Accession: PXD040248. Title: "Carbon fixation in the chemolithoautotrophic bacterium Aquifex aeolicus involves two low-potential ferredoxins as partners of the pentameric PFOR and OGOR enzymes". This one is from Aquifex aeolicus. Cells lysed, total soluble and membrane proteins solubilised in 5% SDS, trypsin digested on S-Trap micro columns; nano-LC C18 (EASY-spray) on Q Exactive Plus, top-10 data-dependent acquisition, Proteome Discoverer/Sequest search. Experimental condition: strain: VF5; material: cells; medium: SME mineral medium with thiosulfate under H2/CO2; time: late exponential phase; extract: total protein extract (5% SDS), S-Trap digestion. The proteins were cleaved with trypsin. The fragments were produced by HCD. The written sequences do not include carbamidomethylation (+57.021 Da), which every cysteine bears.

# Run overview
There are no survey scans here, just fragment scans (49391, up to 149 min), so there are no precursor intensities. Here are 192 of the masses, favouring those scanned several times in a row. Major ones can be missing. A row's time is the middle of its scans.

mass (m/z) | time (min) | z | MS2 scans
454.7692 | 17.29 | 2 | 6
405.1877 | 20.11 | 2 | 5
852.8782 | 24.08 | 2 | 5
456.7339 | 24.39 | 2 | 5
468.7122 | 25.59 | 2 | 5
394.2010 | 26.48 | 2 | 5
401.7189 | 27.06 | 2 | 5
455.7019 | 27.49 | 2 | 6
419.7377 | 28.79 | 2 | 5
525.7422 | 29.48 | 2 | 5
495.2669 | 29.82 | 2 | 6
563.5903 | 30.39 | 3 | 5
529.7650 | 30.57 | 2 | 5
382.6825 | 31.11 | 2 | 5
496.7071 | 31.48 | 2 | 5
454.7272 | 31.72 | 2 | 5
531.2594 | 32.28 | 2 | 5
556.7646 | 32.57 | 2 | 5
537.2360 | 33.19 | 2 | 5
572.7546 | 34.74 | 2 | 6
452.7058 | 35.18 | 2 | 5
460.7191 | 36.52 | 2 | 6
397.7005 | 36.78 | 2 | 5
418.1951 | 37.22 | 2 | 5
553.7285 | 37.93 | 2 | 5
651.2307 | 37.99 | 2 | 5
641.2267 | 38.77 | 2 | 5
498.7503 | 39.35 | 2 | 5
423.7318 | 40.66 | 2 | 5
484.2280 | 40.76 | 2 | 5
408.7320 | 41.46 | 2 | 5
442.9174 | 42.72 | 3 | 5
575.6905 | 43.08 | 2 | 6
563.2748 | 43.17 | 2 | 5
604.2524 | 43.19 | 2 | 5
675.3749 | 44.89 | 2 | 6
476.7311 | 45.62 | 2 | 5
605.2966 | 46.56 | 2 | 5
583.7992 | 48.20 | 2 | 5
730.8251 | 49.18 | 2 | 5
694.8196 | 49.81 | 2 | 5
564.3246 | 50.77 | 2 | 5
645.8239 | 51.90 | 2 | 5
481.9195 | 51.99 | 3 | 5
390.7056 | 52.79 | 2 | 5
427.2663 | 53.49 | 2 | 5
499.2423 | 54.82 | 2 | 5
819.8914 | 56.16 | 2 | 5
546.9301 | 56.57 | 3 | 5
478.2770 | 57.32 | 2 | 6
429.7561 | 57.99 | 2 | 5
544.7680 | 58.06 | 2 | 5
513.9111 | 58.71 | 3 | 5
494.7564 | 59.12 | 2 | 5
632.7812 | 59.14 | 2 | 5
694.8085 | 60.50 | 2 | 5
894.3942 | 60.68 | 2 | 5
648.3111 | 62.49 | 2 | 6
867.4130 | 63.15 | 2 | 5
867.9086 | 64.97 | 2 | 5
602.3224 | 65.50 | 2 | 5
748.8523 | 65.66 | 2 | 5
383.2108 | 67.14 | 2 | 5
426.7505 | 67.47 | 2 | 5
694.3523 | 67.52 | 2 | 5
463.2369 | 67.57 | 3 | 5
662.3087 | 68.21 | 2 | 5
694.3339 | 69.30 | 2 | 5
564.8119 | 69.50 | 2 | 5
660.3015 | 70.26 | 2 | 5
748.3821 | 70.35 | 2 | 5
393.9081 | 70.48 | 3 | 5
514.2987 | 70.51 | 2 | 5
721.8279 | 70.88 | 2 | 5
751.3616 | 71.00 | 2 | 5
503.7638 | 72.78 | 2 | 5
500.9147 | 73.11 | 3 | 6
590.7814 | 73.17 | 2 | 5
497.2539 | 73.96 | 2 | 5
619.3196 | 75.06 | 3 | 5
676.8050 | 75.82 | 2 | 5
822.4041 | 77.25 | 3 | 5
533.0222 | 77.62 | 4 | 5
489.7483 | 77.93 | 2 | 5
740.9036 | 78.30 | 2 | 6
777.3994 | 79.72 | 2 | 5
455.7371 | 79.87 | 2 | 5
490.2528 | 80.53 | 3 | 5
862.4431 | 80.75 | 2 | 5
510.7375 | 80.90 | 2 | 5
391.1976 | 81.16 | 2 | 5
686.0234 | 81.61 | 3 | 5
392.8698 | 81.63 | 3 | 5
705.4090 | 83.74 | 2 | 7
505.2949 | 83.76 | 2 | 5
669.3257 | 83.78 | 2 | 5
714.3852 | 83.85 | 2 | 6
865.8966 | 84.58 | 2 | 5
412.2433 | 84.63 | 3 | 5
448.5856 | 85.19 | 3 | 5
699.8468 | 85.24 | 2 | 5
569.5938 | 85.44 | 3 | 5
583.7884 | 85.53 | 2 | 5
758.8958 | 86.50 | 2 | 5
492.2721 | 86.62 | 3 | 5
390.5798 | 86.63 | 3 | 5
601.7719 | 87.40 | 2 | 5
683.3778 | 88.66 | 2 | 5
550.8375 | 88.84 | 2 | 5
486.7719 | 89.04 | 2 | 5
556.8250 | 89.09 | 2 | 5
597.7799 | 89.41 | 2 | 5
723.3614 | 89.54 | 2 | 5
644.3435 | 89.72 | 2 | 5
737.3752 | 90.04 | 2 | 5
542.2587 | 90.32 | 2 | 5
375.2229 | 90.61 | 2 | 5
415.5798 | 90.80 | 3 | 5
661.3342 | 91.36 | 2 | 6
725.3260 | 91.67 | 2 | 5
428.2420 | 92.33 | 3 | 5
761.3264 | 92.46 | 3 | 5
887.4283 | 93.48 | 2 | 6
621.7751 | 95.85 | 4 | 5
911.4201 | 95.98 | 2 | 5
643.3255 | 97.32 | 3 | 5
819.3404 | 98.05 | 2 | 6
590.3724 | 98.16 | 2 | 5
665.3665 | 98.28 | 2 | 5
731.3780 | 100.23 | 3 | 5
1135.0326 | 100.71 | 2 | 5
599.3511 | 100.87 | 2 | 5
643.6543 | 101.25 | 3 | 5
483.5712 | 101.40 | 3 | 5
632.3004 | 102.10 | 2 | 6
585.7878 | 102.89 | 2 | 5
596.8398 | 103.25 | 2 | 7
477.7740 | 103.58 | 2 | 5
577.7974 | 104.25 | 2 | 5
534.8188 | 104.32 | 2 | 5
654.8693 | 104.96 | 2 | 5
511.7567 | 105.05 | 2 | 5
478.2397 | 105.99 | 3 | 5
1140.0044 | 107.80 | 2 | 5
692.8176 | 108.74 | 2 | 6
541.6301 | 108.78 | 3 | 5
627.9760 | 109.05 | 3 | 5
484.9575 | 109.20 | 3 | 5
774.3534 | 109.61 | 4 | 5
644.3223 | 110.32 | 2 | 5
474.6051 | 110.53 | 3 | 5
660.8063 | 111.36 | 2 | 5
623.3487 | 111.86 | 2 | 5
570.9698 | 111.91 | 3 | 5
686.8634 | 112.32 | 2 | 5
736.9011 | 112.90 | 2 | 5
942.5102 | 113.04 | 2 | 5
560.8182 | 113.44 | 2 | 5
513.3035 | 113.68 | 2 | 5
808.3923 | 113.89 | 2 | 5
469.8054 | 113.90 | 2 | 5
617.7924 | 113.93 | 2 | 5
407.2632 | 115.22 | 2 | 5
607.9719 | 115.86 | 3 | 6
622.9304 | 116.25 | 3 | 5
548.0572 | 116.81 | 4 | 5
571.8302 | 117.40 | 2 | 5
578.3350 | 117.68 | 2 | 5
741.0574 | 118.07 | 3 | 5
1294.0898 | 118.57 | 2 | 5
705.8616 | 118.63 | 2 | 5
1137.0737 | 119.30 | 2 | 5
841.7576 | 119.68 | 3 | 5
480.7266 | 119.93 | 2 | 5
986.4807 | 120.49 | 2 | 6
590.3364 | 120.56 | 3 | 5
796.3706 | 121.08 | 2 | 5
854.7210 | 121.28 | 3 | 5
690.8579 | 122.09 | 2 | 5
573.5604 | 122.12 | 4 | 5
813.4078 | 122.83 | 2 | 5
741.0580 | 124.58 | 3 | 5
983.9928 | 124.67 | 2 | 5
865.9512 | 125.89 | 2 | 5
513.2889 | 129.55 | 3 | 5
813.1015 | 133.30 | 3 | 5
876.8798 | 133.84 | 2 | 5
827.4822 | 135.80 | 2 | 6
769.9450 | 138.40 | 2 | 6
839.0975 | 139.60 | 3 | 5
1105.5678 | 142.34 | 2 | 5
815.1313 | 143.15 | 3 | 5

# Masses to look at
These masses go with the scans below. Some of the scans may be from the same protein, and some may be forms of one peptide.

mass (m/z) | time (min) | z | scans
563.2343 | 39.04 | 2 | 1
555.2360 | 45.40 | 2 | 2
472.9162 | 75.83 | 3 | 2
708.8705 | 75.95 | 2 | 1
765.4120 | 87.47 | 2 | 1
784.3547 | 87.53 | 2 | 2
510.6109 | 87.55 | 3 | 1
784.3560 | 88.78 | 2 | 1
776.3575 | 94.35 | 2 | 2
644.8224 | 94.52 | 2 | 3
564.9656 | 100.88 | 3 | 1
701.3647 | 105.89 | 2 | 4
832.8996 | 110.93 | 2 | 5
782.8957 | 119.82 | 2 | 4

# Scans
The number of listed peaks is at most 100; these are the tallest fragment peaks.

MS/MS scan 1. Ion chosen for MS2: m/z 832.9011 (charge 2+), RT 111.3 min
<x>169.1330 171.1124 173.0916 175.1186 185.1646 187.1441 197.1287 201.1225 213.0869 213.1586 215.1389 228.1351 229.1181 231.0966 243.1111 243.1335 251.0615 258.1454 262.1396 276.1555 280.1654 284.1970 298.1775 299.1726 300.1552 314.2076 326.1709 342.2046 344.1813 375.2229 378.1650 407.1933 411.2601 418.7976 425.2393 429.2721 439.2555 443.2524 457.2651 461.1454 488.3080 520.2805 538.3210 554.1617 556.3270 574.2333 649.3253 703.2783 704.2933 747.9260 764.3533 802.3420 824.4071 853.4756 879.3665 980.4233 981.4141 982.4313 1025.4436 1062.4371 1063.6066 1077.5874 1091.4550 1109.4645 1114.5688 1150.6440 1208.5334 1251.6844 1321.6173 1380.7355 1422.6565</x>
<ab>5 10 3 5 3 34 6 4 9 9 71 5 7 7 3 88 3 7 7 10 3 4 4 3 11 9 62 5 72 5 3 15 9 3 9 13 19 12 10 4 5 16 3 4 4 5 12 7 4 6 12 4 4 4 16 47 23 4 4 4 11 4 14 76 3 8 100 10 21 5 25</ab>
Proposed peptides:
#1 IETIVETDDELMEK, near certain, 99%
Protein: Elongation factor G (fusA, O66428)
Ion assignments:
  276.1555 y2
  407.1933 y3
  520.2805 y4
  649.3253 y5
  764.3533 y6
  879.3665 y7
  980.4233 y8
  1109.4645 y9
  1208.5334 y10
  1321.6173 y11
  1422.6565 y12
  243.1335 b2
  344.1813 b3
  457.2651 b4
  556.3270 b5
  258.1454 y2-H2O
  1091.4550 y9-H2O
  326.1709 b3-H2O
  439.2555 b4-H2O
  538.3210 b5-H2O
  215.1389 a2
  429.2721 a4
  185.1646 internal IV-CO
  201.1225 internal VE-CO
  213.0869 internal ET-H2O
  213.1586 internal IV
  229.1181 internal VE
  231.0966 internal ET
  314.2076 internal TIV
  342.2046 internal IVE
  443.2524 internal ETIV

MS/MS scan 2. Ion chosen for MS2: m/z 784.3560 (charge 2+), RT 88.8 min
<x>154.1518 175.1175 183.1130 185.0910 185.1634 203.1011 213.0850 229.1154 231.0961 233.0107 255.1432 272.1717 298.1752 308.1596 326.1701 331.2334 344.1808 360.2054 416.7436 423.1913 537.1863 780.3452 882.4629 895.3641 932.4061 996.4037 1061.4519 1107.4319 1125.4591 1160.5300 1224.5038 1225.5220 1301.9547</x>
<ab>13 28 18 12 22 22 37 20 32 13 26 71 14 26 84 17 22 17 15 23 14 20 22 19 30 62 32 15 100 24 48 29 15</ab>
Proposed peptides:
#1 ETIVETDDELM[Oxidation]EK, near certain, 99%
Protein: Elongation factor G (fusA, O66428)
Ion assignments:
  423.1913 y3
  780.3452 y6
  895.3641 y7
  996.4037 y8
  1125.4591 y9
  231.0961 b2
  344.1808 b3
  1107.4319 y9-H2O
  1160.5300 y10-CH4SO
  213.0850 b2-H2O
  326.1701 b3-H2O
  203.1011 a2
  229.1154 internal VE

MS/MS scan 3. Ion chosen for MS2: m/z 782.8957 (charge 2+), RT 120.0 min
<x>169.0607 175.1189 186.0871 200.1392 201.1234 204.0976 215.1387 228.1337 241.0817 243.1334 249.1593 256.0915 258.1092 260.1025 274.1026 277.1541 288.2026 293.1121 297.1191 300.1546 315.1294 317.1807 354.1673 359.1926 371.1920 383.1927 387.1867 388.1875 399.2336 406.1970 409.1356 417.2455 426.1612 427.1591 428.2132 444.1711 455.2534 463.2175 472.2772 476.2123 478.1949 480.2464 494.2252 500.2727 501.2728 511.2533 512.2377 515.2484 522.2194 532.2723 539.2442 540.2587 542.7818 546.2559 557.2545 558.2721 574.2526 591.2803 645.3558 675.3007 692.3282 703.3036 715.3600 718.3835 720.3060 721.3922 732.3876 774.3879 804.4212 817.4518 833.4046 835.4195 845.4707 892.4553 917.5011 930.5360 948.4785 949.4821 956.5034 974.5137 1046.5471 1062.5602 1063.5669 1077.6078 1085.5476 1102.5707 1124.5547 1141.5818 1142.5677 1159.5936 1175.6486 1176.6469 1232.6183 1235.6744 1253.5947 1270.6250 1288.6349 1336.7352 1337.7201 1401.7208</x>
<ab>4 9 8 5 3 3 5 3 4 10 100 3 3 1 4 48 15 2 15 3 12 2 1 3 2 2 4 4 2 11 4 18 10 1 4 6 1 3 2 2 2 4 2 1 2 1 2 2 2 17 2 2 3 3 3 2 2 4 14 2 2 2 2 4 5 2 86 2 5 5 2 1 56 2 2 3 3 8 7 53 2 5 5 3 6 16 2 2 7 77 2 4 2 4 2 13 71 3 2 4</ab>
Proposed peptides:
#1 YLEGQEISIDELR, near certain, 99%
Protein: Elongation factor G (fusA, O66428)
Ion assignments:
  175.1189 y1
  288.2026 y2
  417.2455 y3
  532.2723 y4
  645.3558 y5
  732.3876 y6
  845.4707 y7
  974.5137 y8
  1102.5707 y9
  1159.5936 y10
  1288.6349 y11
  1401.7208 y12
  277.1541 b2
  406.1970 b3
  463.2175 b4
  591.2803 b5
  833.4046 b7
  399.2336 y3-H2O
  515.2484 y4-NH3
  715.3600 y6-NH3
  956.5034 y8-H2O
  1085.5476 y9-NH3
  542.7818 y9-H2O++
  1141.5818 y10-H2O
  1142.5677 y10-NH3
  1270.6250 y11-H2O
  388.1875 b3-H2O
  574.2526 b5-NH3
  249.1593 a2
  774.3879 precursor-NH3++
  186.0871 internal GQ
  201.1234 internal IS
  215.1387 internal LE-CO
  243.1334 internal LE
  258.1092 internal QE
  297.1191 internal EGQ-H2O
  300.1546 internal LEG
  315.1294 internal EGQ
  371.1920 internal QEI
  428.2132 internal LEGQ
  444.1711 internal EGQE

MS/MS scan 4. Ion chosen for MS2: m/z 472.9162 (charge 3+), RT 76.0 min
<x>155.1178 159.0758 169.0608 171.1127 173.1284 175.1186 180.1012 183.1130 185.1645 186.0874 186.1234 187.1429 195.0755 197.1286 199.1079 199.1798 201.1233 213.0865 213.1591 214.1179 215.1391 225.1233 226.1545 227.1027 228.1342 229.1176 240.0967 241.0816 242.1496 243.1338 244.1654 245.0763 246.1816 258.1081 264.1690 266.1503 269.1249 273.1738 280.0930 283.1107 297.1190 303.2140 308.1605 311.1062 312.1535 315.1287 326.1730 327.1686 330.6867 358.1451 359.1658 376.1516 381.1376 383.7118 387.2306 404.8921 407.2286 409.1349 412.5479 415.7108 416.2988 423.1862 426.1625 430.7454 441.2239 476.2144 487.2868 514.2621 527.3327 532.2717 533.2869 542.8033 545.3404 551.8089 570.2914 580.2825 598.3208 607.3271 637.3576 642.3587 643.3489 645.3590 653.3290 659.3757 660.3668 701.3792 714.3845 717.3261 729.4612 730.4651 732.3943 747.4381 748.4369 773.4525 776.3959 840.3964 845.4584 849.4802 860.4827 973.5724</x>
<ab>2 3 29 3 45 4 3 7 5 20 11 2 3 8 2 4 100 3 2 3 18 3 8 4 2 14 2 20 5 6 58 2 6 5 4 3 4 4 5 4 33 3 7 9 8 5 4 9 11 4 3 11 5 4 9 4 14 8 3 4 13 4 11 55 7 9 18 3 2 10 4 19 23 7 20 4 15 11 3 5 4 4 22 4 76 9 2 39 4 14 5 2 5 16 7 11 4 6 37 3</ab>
Proposed peptides:
#1 EGQEISIDELRK, near certain, 99%
Protein: Elongation factor G (fusA, O66428)
Ion assignments:
  303.2140 y2
  416.2988 y3
  545.3404 y4
  273.1738 y4++
  660.3668 y5
  330.6867 y5++
  773.4525 y6
  387.2306 y6++
  860.4827 y7
  430.7454 y7++
  973.5724 y8
  487.2868 y8++
  551.8089 y9++
  315.1287 b3
  527.3327 y4-H2O
  264.1690 y4-H2O++
  642.3587 y5-H2O
  542.8033 y9-H2O++
  607.3271 y10-NH3++
  169.0608 b2-H2O
  297.1190 b3-H2O
  426.1625 b4-H2O
  159.0758 a2
  514.2621 internal DELR

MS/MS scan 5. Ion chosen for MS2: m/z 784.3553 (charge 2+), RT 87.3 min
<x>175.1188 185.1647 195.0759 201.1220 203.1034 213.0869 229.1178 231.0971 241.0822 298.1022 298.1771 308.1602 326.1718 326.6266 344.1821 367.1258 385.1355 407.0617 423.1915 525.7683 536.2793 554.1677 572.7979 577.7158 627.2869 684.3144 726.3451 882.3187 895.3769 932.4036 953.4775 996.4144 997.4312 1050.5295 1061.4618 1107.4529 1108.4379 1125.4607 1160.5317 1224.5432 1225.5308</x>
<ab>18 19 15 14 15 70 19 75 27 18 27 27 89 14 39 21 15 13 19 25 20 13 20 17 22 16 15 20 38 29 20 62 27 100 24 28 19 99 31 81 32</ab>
The same precursor as scan 2. Recurring here: scan 2's b2, b3, y3, y7, y8 and y9.
Proposed peptides:
#1 ETIVETDDELM[Oxidation]EK, near certain, 99%
Protein: Elongation factor G (fusA, O66428)
Ion assignments:
  423.1915 y3
  536.2793 y4
  895.3769 y7
  996.4144 y8
  1125.4607 y9
  1224.5432 y10
  231.0971 b2
  344.1821 b3
  1061.4618 y9-CH4SO
  1107.4529 y9-H2O
  1108.4379 y9-NH3
  1160.5317 y10-CH4SO
  213.0869 b2-H2O
  326.1718 b3-H2O
  203.1034 a2
  201.1220 internal VE-CO
  229.1178 internal VE

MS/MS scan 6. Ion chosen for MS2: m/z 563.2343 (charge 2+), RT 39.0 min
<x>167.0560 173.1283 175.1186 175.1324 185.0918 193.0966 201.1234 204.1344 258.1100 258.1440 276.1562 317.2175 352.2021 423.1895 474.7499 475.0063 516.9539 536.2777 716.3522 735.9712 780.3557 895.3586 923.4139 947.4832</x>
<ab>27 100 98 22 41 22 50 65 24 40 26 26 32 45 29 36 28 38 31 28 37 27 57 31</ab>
Against scan 5, this peptide measures about 442.24 Da lighter. Recurring here: that scan's y3, y4 and y7.
Proposed peptides:
#1 ETDDELM[Oxidation]EK, near certain, 99%
Protein: Elongation factor G (fusA, O66428)
Ion assignments:
  276.1562 y2
  423.1895 y3
  536.2777 y4
  780.3557 y6
  895.3586 y7
  258.1440 y2-H2O
  716.3522 y6-CH4SO

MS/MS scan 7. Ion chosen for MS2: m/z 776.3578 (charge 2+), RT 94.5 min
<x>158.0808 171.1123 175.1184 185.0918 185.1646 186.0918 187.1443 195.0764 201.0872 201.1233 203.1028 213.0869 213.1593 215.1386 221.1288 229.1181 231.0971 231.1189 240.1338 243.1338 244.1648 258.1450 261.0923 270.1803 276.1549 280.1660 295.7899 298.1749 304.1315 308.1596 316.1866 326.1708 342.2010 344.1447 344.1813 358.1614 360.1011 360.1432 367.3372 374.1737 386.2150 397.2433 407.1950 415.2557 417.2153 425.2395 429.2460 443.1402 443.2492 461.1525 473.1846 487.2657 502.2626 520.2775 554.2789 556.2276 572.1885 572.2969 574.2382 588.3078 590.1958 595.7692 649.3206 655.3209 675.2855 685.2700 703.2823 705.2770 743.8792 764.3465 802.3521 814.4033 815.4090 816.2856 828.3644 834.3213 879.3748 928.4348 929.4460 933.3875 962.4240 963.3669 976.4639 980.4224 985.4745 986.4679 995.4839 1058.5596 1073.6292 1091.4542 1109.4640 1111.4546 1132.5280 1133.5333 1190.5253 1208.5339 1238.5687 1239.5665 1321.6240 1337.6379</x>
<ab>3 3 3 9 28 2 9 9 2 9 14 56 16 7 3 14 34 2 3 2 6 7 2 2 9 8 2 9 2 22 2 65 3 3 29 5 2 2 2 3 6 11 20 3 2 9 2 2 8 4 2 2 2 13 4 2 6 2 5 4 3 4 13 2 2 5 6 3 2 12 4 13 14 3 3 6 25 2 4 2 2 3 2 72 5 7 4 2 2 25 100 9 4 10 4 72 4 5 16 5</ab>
Relative to scan 5, the neutral mass is about 16.00 Da lighter. The peaks in common include scan 5's b2 and b3. Moved by the same mass: that scan's y3 to 407.1950, y4 to 520.2775, y7 to 879.3748, y8 to 980.4224, y9 to 1109.4640.
Proposed peptides:
#1 ETIVETDDELMEK, near certain, 99%
Protein: Elongation factor G (fusA, O66428)
Ion assignments:
  276.1549 y2
  407.1950 y3
  520.2775 y4
  649.3206 y5
  764.3465 y6
  879.3748 y7
  980.4224 y8
  1109.4640 y9
  1208.5339 y10
  1321.6240 y11
  231.0971 b2
  344.1813 b3
  443.2492 b4
  572.2969 b5
  258.1450 y2-H2O
  1091.4542 y9-H2O
  1190.5253 y10-H2O
  595.7692 y10-H2O++
  213.0869 b2-H2O
  326.1708 b3-H2O
  425.2395 b4-H2O
  554.2789 b5-H2O
  203.1028 a2
  316.1866 a3
  415.2557 a4
  185.1646 internal IV-CO
  187.1443 internal TI-CO
  201.1233 internal VE-CO
  213.1593 internal IV
  215.1386 internal TI
  229.1181 internal VE
  243.1338 internal EL
  261.0923 internal ME
  342.2010 internal IVE
  358.1614 internal DEL
  360.1011 internal DDE
  374.1737 internal ELM
  461.1525 internal ETDD
  473.1846 internal DDEL

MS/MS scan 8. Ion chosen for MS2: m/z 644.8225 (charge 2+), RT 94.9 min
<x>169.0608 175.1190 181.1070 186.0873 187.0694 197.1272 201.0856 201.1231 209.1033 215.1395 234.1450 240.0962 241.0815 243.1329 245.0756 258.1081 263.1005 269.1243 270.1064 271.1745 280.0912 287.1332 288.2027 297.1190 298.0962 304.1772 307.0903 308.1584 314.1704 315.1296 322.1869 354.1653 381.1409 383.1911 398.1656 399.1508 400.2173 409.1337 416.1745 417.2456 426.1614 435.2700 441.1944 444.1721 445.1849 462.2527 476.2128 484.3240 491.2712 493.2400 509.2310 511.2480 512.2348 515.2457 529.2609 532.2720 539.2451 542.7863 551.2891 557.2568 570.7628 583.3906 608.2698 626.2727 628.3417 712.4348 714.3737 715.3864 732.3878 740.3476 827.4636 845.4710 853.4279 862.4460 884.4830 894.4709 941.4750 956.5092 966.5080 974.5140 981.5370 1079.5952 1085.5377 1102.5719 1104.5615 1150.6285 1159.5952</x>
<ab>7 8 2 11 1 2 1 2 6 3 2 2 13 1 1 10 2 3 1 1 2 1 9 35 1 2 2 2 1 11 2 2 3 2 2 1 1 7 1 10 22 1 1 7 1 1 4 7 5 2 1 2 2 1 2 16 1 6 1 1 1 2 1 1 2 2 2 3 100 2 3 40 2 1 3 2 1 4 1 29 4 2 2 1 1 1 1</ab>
Compared with scan 4, the neutral mass is about 128.10 Da lighter. Shared peaks include scan 4's b3. Moved by the same mass: scan 4's y2 to 175.1190 (y1 here), y3 to 288.2027 (y2 here), y4 to 417.2456 (y3 here), y5 to 532.2720 (y4 here), y7 to 732.3878 (y6 here).
Proposed peptides:
#1 EGQEISIDELR, near certain, 99%
Protein: Elongation factor G (fusA, O66428)
Ion assignments:
  175.1190 y1
  288.2027 y2
  417.2456 y3
  532.2720 y4
  732.3878 y6
  845.4710 y7
  974.5140 y8
  1102.5719 y9
  1159.5952 y10
  187.0694 b2
  315.1296 b3
  444.1721 b4
  557.2568 b5
  271.1745 y2-NH3
  400.2173 y3-NH3
  515.2457 y4-NH3
  714.3737 y6-H2O
  827.4636 y7-H2O
  956.5092 y8-H2O
  1085.5377 y9-NH3
  542.7863 y9-H2O++
  169.0608 b2-H2O
  297.1190 b3-H2O
  426.1614 b4-H2O
  539.2451 b5-H2O
  626.2727 b6-H2O
  740.3476 b7-NH3
  287.1332 a3
  416.1745 a4
  529.2609 a5
  186.0873 internal GQ
  201.1231 internal IS
  215.1395 internal EI-CO
  240.0962 internal QE-H2O
  243.1329 internal EI
  245.0756 internal DE
  258.1081 internal QE

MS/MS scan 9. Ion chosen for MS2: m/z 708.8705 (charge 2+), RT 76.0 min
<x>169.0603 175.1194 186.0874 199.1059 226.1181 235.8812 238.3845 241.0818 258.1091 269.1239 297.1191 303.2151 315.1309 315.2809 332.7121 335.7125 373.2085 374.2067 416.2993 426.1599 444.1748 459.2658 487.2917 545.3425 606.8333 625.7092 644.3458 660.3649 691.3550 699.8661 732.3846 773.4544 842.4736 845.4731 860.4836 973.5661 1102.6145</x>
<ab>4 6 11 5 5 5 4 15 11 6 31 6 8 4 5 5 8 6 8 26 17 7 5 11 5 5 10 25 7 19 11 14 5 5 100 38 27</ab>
The same neutral mass as scan 4, at another charge and at about the same time. Shared peaks include that scan's y2, y3, y4, y5, y6, y7, y8 and y8++.
Proposed peptides:
#1 EGQEISIDELRK, near certain, 99%
Protein: Elongation factor G (fusA, O66428)
Ion assignments:
  303.2151 y2
  416.2993 y3
  545.3425 y4
  660.3649 y5
  773.4544 y6
  860.4836 y7
  973.5661 y8
  487.2917 y8++
  1102.6145 y9
  644.3458 y11++
  315.1309 b3
  444.1748 b4
  842.4736 y7-H2O
  606.8333 y10-H2O++
  169.0603 b2-H2O
  297.1191 b3-H2O
  426.1599 b4-H2O
  699.8661 precursor-H2O++
  186.0874 internal GQ
  258.1091 internal QE

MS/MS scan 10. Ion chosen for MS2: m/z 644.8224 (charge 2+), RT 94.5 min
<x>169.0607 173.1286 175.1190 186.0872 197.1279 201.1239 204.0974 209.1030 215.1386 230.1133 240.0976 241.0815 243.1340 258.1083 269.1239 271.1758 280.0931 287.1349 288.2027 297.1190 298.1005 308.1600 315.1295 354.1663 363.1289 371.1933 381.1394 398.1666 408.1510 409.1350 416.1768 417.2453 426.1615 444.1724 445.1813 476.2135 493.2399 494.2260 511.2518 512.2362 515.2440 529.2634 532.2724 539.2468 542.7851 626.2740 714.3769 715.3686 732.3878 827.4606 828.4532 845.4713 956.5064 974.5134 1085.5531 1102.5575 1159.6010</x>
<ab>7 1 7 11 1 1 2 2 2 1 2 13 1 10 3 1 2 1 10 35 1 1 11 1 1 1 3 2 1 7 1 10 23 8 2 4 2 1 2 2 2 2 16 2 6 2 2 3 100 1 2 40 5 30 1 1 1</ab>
Same precursor as scan 8 and at about the same time. Recurring here: that scan's y1, y2, y3, y4, y6, y7, y8 and y10.
Proposed peptides:
#1 EGQEISIDELR, near certain, 99%
Protein: Elongation factor G (fusA, O66428)
Ion assignments:
  175.1190 y1
  288.2027 y2
  417.2453 y3
  532.2724 y4
  732.3878 y6
  845.4713 y7
  974.5134 y8
  1159.6010 y10
  315.1295 b3
  444.1724 b4
  271.1758 y2-NH3
  515.2440 y4-NH3
  714.3769 y6-H2O
  715.3686 y6-NH3
  827.4606 y7-H2O
  828.4532 y7-NH3
  956.5064 y8-H2O
  1085.5531 y9-NH3
  542.7851 y9-H2O++
  169.0607 b2-H2O
  297.1190 b3-H2O
  298.1005 b3-NH3
  426.1615 b4-H2O
  539.2468 b5-H2O
  626.2740 b6-H2O
  287.1349 a3
  416.1768 a4
  173.1286 internal IS-CO
  186.0872 internal GQ
  201.1239 internal IS
  215.1386 internal EI-CO
  230.1133 internal QE-CO
  240.0976 internal QE-H2O
  243.1340 internal EI
  258.1083 internal QE
  371.1933 internal QEI

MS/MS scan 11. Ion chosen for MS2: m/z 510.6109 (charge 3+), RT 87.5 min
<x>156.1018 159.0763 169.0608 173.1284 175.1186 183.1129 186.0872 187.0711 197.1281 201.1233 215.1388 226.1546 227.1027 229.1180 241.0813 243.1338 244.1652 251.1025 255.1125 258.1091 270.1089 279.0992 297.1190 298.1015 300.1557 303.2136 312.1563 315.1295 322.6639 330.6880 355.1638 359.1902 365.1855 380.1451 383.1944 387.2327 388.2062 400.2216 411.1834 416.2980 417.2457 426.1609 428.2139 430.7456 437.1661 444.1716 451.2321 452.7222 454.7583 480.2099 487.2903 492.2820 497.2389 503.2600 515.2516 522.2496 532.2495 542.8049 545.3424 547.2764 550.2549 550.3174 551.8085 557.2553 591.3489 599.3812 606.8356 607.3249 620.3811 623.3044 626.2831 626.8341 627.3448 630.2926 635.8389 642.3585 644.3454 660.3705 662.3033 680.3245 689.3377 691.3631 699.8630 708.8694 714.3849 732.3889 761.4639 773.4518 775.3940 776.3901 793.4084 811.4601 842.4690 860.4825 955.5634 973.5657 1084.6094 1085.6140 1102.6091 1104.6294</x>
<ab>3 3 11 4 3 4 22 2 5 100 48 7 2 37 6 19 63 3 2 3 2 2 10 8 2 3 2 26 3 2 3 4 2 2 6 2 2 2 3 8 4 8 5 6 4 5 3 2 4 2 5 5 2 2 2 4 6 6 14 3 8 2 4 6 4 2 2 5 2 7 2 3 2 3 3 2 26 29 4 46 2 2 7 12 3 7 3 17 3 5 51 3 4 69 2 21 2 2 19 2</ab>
Against scan 4, the neutral mass is about 113.08 Da heavier. Shared peaks include that scan's y5++, y6, y6++, y7, y7++, y8, y8++ and y9++. Moved by the same mass: scan 4's b3 to 428.2139 (b4 here).
Proposed peptides:
#1 LEGQEISIDELRK, near certain, 99%
Protein: Elongation factor G (fusA, O66428)
Ion assignments:
  303.2136 y2
  416.2980 y3
  545.3424 y4
  660.3705 y5
  330.6880 y5++
  773.4518 y6
  387.2327 y6++
  860.4825 y7
  430.7456 y7++
  973.5657 y8
  487.2903 y8++
  1102.6091 y9
  551.8085 y9++
  644.3454 y11++
  708.8694 y12++
  243.1338 b2
  300.1557 b3
  428.2139 b4
  557.2553 b5
  642.3585 y5-H2O
  842.4690 y7-H2O
  955.5634 y8-H2O
  1084.6094 y9-H2O
  542.8049 y9-H2O++
  606.8356 y10-H2O++
  607.3249 y10-NH3++
  635.8389 y11-NH3++
  699.8630 y12-H2O++
  411.1834 b4-NH3
  215.1388 a2
  400.2216 a4
  297.1190 internal EGQ-H2O
  315.1295 internal EGQ
  444.1716 internal EGQE
  1085.6140 y9-H2O M+1

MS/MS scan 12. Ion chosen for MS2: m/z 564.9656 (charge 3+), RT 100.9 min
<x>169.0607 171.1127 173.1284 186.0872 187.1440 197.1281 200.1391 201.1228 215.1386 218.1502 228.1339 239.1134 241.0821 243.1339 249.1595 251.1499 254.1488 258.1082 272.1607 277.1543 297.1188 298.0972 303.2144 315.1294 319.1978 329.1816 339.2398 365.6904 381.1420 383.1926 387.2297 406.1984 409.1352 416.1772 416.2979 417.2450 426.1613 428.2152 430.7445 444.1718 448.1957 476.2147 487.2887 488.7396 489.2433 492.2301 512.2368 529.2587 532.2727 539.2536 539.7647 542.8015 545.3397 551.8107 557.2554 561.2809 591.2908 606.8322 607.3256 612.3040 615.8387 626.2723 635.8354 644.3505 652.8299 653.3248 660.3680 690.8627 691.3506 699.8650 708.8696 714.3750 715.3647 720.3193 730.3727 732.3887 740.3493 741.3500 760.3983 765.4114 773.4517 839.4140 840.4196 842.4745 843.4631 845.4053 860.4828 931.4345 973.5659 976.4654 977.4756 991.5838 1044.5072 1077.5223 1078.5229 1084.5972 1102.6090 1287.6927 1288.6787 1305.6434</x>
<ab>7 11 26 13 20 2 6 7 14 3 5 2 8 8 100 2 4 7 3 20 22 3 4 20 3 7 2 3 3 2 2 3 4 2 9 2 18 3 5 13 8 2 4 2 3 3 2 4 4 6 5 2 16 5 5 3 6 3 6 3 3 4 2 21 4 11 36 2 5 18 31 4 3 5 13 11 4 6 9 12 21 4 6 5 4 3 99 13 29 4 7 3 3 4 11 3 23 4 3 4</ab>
Compared with scan 3, the neutral mass is about 128.10 Da heavier. Shared peaks include that scan's b2 and b3. Moved by the same mass: scan 3's y1 to 303.2144 (y2 here), y2 to 416.2979 (y3 here), y3 to 545.3397 (y4 here), y4 to 660.3680 (y5 here), y5 to 773.4517 (y6 here).
Proposed peptides:
#1 YLEGQEISIDELRK, near certain, 99%
Protein: Elongation factor G (fusA, O66428)
Ion assignments:
  303.2144 y2
  416.2979 y3
  545.3397 y4
  660.3680 y5
  773.4517 y6
  387.2297 y6++
  860.4828 y7
  430.7445 y7++
  973.5659 y8
  487.2887 y8++
  1102.6090 y9
  551.8107 y9++
  615.8387 y10++
  1287.6927 y11
  644.3505 y11++
  708.8696 y12++
  765.4114 y13++
  277.1543 b2
  406.1984 b3
  720.3193 b6
  200.1391 y3-NH3++
  842.4745 y7-H2O
  843.4631 y7-NH3
  1084.5972 y9-H2O
  542.8015 y9-H2O++
  606.8322 y10-H2O++
  607.3256 y10-NH3++
  635.8354 y11-NH3++
  699.8650 y12-H2O++
  249.1595 a2
  173.1284 internal IS-CO
  186.0872 internal GQ
  201.1228 internal IS
  215.1386 internal LE-CO
  243.1339 internal LE
  258.1082 internal QE
  297.1188 internal EGQ-H2O
  315.1294 internal EGQ
  428.2152 internal LEGQ
  444.1718 internal EGQE
Apparently also in the isolation window: GITINITHVEYETAK, 3+, precursor 563.63. Ions: b2 171.1127, y2 218.1502, b3 272.1607, y3 319.1978, y6 740.3493, y7 839.4140, y9 1077.5223

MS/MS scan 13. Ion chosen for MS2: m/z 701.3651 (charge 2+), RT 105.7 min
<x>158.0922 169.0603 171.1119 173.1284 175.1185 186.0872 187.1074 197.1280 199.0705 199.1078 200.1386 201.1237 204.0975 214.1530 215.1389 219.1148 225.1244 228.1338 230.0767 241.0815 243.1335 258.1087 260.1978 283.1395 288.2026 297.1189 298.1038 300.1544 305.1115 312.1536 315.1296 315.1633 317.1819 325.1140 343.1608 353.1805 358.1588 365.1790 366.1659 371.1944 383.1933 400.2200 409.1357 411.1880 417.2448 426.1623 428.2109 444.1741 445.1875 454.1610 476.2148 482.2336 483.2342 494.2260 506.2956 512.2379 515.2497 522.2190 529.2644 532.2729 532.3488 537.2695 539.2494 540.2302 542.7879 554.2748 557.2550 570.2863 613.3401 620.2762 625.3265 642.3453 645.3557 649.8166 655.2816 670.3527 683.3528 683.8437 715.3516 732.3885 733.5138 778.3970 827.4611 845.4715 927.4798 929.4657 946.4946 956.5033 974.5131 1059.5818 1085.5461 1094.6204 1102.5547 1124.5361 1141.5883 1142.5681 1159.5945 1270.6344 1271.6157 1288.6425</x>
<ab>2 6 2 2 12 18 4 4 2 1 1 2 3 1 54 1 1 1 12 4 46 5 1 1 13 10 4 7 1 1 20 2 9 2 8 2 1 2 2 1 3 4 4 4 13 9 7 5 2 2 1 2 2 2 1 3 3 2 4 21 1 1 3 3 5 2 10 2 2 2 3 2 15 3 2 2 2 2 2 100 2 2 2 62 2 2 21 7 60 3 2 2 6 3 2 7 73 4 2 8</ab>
Relative to scan 8, this peptide measures about 113.09 Da heavier. The peaks in common include scan 8's y1, y2, y3, y4, y6, y7, y8 and y10. Moved by the same mass: that scan's b2 to 300.1544 (b3 here), b3 to 428.2109 (b4 here), b4 to 557.2550 (b5 here).
Proposed peptides:
#1 LEGQEISIDELR, near certain, 99%
Protein: Elongation factor G (fusA, O66428)
Ion assignments:
  175.1185 y1
  288.2026 y2
  417.2448 y3
  532.2729 y4
  645.3557 y5
  732.3885 y6
  845.4715 y7
  974.5131 y8
  1159.5945 y10
  1288.6425 y11
  243.1335 b2
  300.1544 b3
  428.2109 b4
  557.2550 b5
  158.0922 y1-NH3
  400.2200 y3-NH3
  515.2497 y4-NH3
  827.4611 y7-H2O
  956.5033 y8-H2O
  1085.5461 y9-NH3
  542.7879 y9-H2O++
  1141.5883 y10-H2O
  1142.5681 y10-NH3
  1270.6344 y11-H2O
  1271.6157 y11-NH3
  225.1244 b2-H2O
  411.1880 b4-NH3
  539.2494 b5-H2O
  540.2302 b5-NH3
  215.1389 a2
  529.2644 a5
  173.1284 internal IS-CO
  186.0872 internal GQ
  201.1237 internal IS
  258.1087 internal QE
  297.1189 internal EGQ-H2O
  315.1296 internal EGQ
  353.1805 internal QEI-H2O
  358.1588 internal IDE
  371.1944 internal QEI
  444.1741 internal EGQE

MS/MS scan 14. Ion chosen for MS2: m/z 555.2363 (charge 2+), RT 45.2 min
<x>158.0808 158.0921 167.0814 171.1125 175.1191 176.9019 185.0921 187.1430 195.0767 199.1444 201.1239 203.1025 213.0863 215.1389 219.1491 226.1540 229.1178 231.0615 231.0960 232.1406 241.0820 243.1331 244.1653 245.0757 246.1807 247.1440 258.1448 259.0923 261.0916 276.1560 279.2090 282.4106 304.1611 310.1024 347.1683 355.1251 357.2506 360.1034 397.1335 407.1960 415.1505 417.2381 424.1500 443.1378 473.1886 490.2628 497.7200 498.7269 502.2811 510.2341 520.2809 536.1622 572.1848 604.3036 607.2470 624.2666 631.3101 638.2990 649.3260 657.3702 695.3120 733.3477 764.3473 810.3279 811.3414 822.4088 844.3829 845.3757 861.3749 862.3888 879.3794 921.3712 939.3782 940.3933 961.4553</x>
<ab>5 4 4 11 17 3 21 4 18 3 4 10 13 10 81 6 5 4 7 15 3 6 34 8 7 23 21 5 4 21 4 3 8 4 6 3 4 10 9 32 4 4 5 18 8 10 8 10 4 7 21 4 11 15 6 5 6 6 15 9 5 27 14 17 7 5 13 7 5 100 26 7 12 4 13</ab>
Relative to scan 6, the neutral mass is about 16.00 Da lighter. Recurring here: scan 6's y2. Shifted by that mass: that scan's y3 to 407.1960, y4 to 520.2809, y6 to 764.3473, y7 to 879.3794.
Proposed peptides:
#1 ETDDELMEK, near certain, 99%
Protein: Elongation factor G (fusA, O66428)
Ion assignments:
  276.1560 y2
  407.1960 y3
  520.2809 y4
  649.3260 y5
  764.3473 y6
  879.3794 y7
  231.0960 b2
  258.1448 y2-H2O
  631.3101 y5-H2O
  861.3749 y7-H2O
  213.0863 b2-H2O
  443.1378 b4-H2O
  572.1848 b5-H2O
  203.1025 a2
  360.1034 internal DDE
  473.1886 internal DDEL

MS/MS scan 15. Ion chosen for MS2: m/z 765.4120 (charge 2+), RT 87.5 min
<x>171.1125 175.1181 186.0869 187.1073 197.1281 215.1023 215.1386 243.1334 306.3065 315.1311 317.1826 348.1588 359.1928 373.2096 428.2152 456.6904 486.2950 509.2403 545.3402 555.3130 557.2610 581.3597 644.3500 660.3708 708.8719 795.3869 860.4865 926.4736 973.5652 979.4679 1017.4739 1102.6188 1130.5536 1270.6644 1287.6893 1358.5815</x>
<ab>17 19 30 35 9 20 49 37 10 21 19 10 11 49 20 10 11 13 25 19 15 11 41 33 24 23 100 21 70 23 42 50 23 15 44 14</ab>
The same neutral mass as scan 11, at another charge and at about the same time. Recurring here: scan 11's b5, y4, y5, y7, y8, y9, y11++ and y12++.
Proposed peptides:
#1 LEGQEISIDELRK, near certain, 99%
Protein: Elongation factor G (fusA, O66428)
Ion assignments:
  545.3402 y4
  660.3708 y5
  860.4865 y7
  973.5652 y8
  1102.6188 y9
  1287.6893 y11
  644.3500 y11++
  708.8719 y12++
  243.1334 b2
  428.2152 b4
  557.2610 b5
  1270.6644 y11-NH3
  215.1386 a2
  186.0869 internal GQ
  315.1311 internal EGQ

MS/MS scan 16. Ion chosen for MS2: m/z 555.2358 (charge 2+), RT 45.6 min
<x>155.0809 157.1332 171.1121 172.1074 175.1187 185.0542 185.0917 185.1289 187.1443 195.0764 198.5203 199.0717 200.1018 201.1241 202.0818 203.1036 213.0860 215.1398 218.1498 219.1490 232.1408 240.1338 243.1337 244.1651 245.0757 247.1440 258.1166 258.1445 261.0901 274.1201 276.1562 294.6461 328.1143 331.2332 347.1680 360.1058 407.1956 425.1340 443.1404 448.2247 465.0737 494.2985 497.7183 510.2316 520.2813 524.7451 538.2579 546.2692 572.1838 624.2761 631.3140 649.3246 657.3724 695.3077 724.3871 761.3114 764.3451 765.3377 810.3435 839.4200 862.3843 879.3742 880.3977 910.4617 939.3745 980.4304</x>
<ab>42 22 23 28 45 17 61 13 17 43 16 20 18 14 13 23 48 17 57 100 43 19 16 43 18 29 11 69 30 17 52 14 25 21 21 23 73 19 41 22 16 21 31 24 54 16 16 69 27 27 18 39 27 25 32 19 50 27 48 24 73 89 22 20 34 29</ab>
The same precursor as scan 14 and at about the same time. Recurring here: that scan's y2, y3, y4, y5, y6 and y7.
Proposed peptides:
#1 ETDDELMEK, near certain, 99%
Protein: Elongation factor G (fusA, O66428)
Ion assignments:
  276.1562 y2
  407.1956 y3
  520.2813 y4
  649.3246 y5
  764.3451 y6
  879.3742 y7
  980.4304 y8
  258.1445 y2-H2O
  631.3140 y5-H2O
  213.0860 b2-H2O
  328.1143 b3-H2O
  443.1404 b4-H2O
  572.1838 b5-H2O
  203.1036 a2
  360.1058 internal DDE

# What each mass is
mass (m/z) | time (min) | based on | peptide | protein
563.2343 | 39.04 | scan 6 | ETDDELM[Oxidation]EK | fusA
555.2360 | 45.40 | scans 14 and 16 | ETDDELMEK | fusA
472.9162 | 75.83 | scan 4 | EGQEISIDELRK | fusA
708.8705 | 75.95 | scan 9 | EGQEISIDELRK | fusA
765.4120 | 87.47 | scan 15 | LEGQEISIDELRK | fusA
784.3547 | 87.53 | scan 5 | ETIVETDDELM[Oxidation]EK | fusA
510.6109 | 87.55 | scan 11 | LEGQEISIDELRK | fusA
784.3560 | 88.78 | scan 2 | ETIVETDDELM[Oxidation]EK | fusA
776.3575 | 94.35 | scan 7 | ETIVETDDELMEK | fusA
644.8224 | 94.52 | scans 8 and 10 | EGQEISIDELR | fusA
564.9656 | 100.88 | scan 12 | YLEGQEISIDELRK | fusA
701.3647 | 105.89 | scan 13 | LEGQEISIDELR | fusA
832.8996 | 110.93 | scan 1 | IETIVETDDELMEK | fusA
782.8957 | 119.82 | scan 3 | YLEGQEISIDELR | fusA

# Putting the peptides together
- Scans 1, 2, 3, 4, 5, 6, 7, 8, 9, 10, 11, 12, 13, 14, 15 and 16: 9 peptides of Elongation factor G (fusA, O66428). These scans cover residues 220-247 of its 699 residues.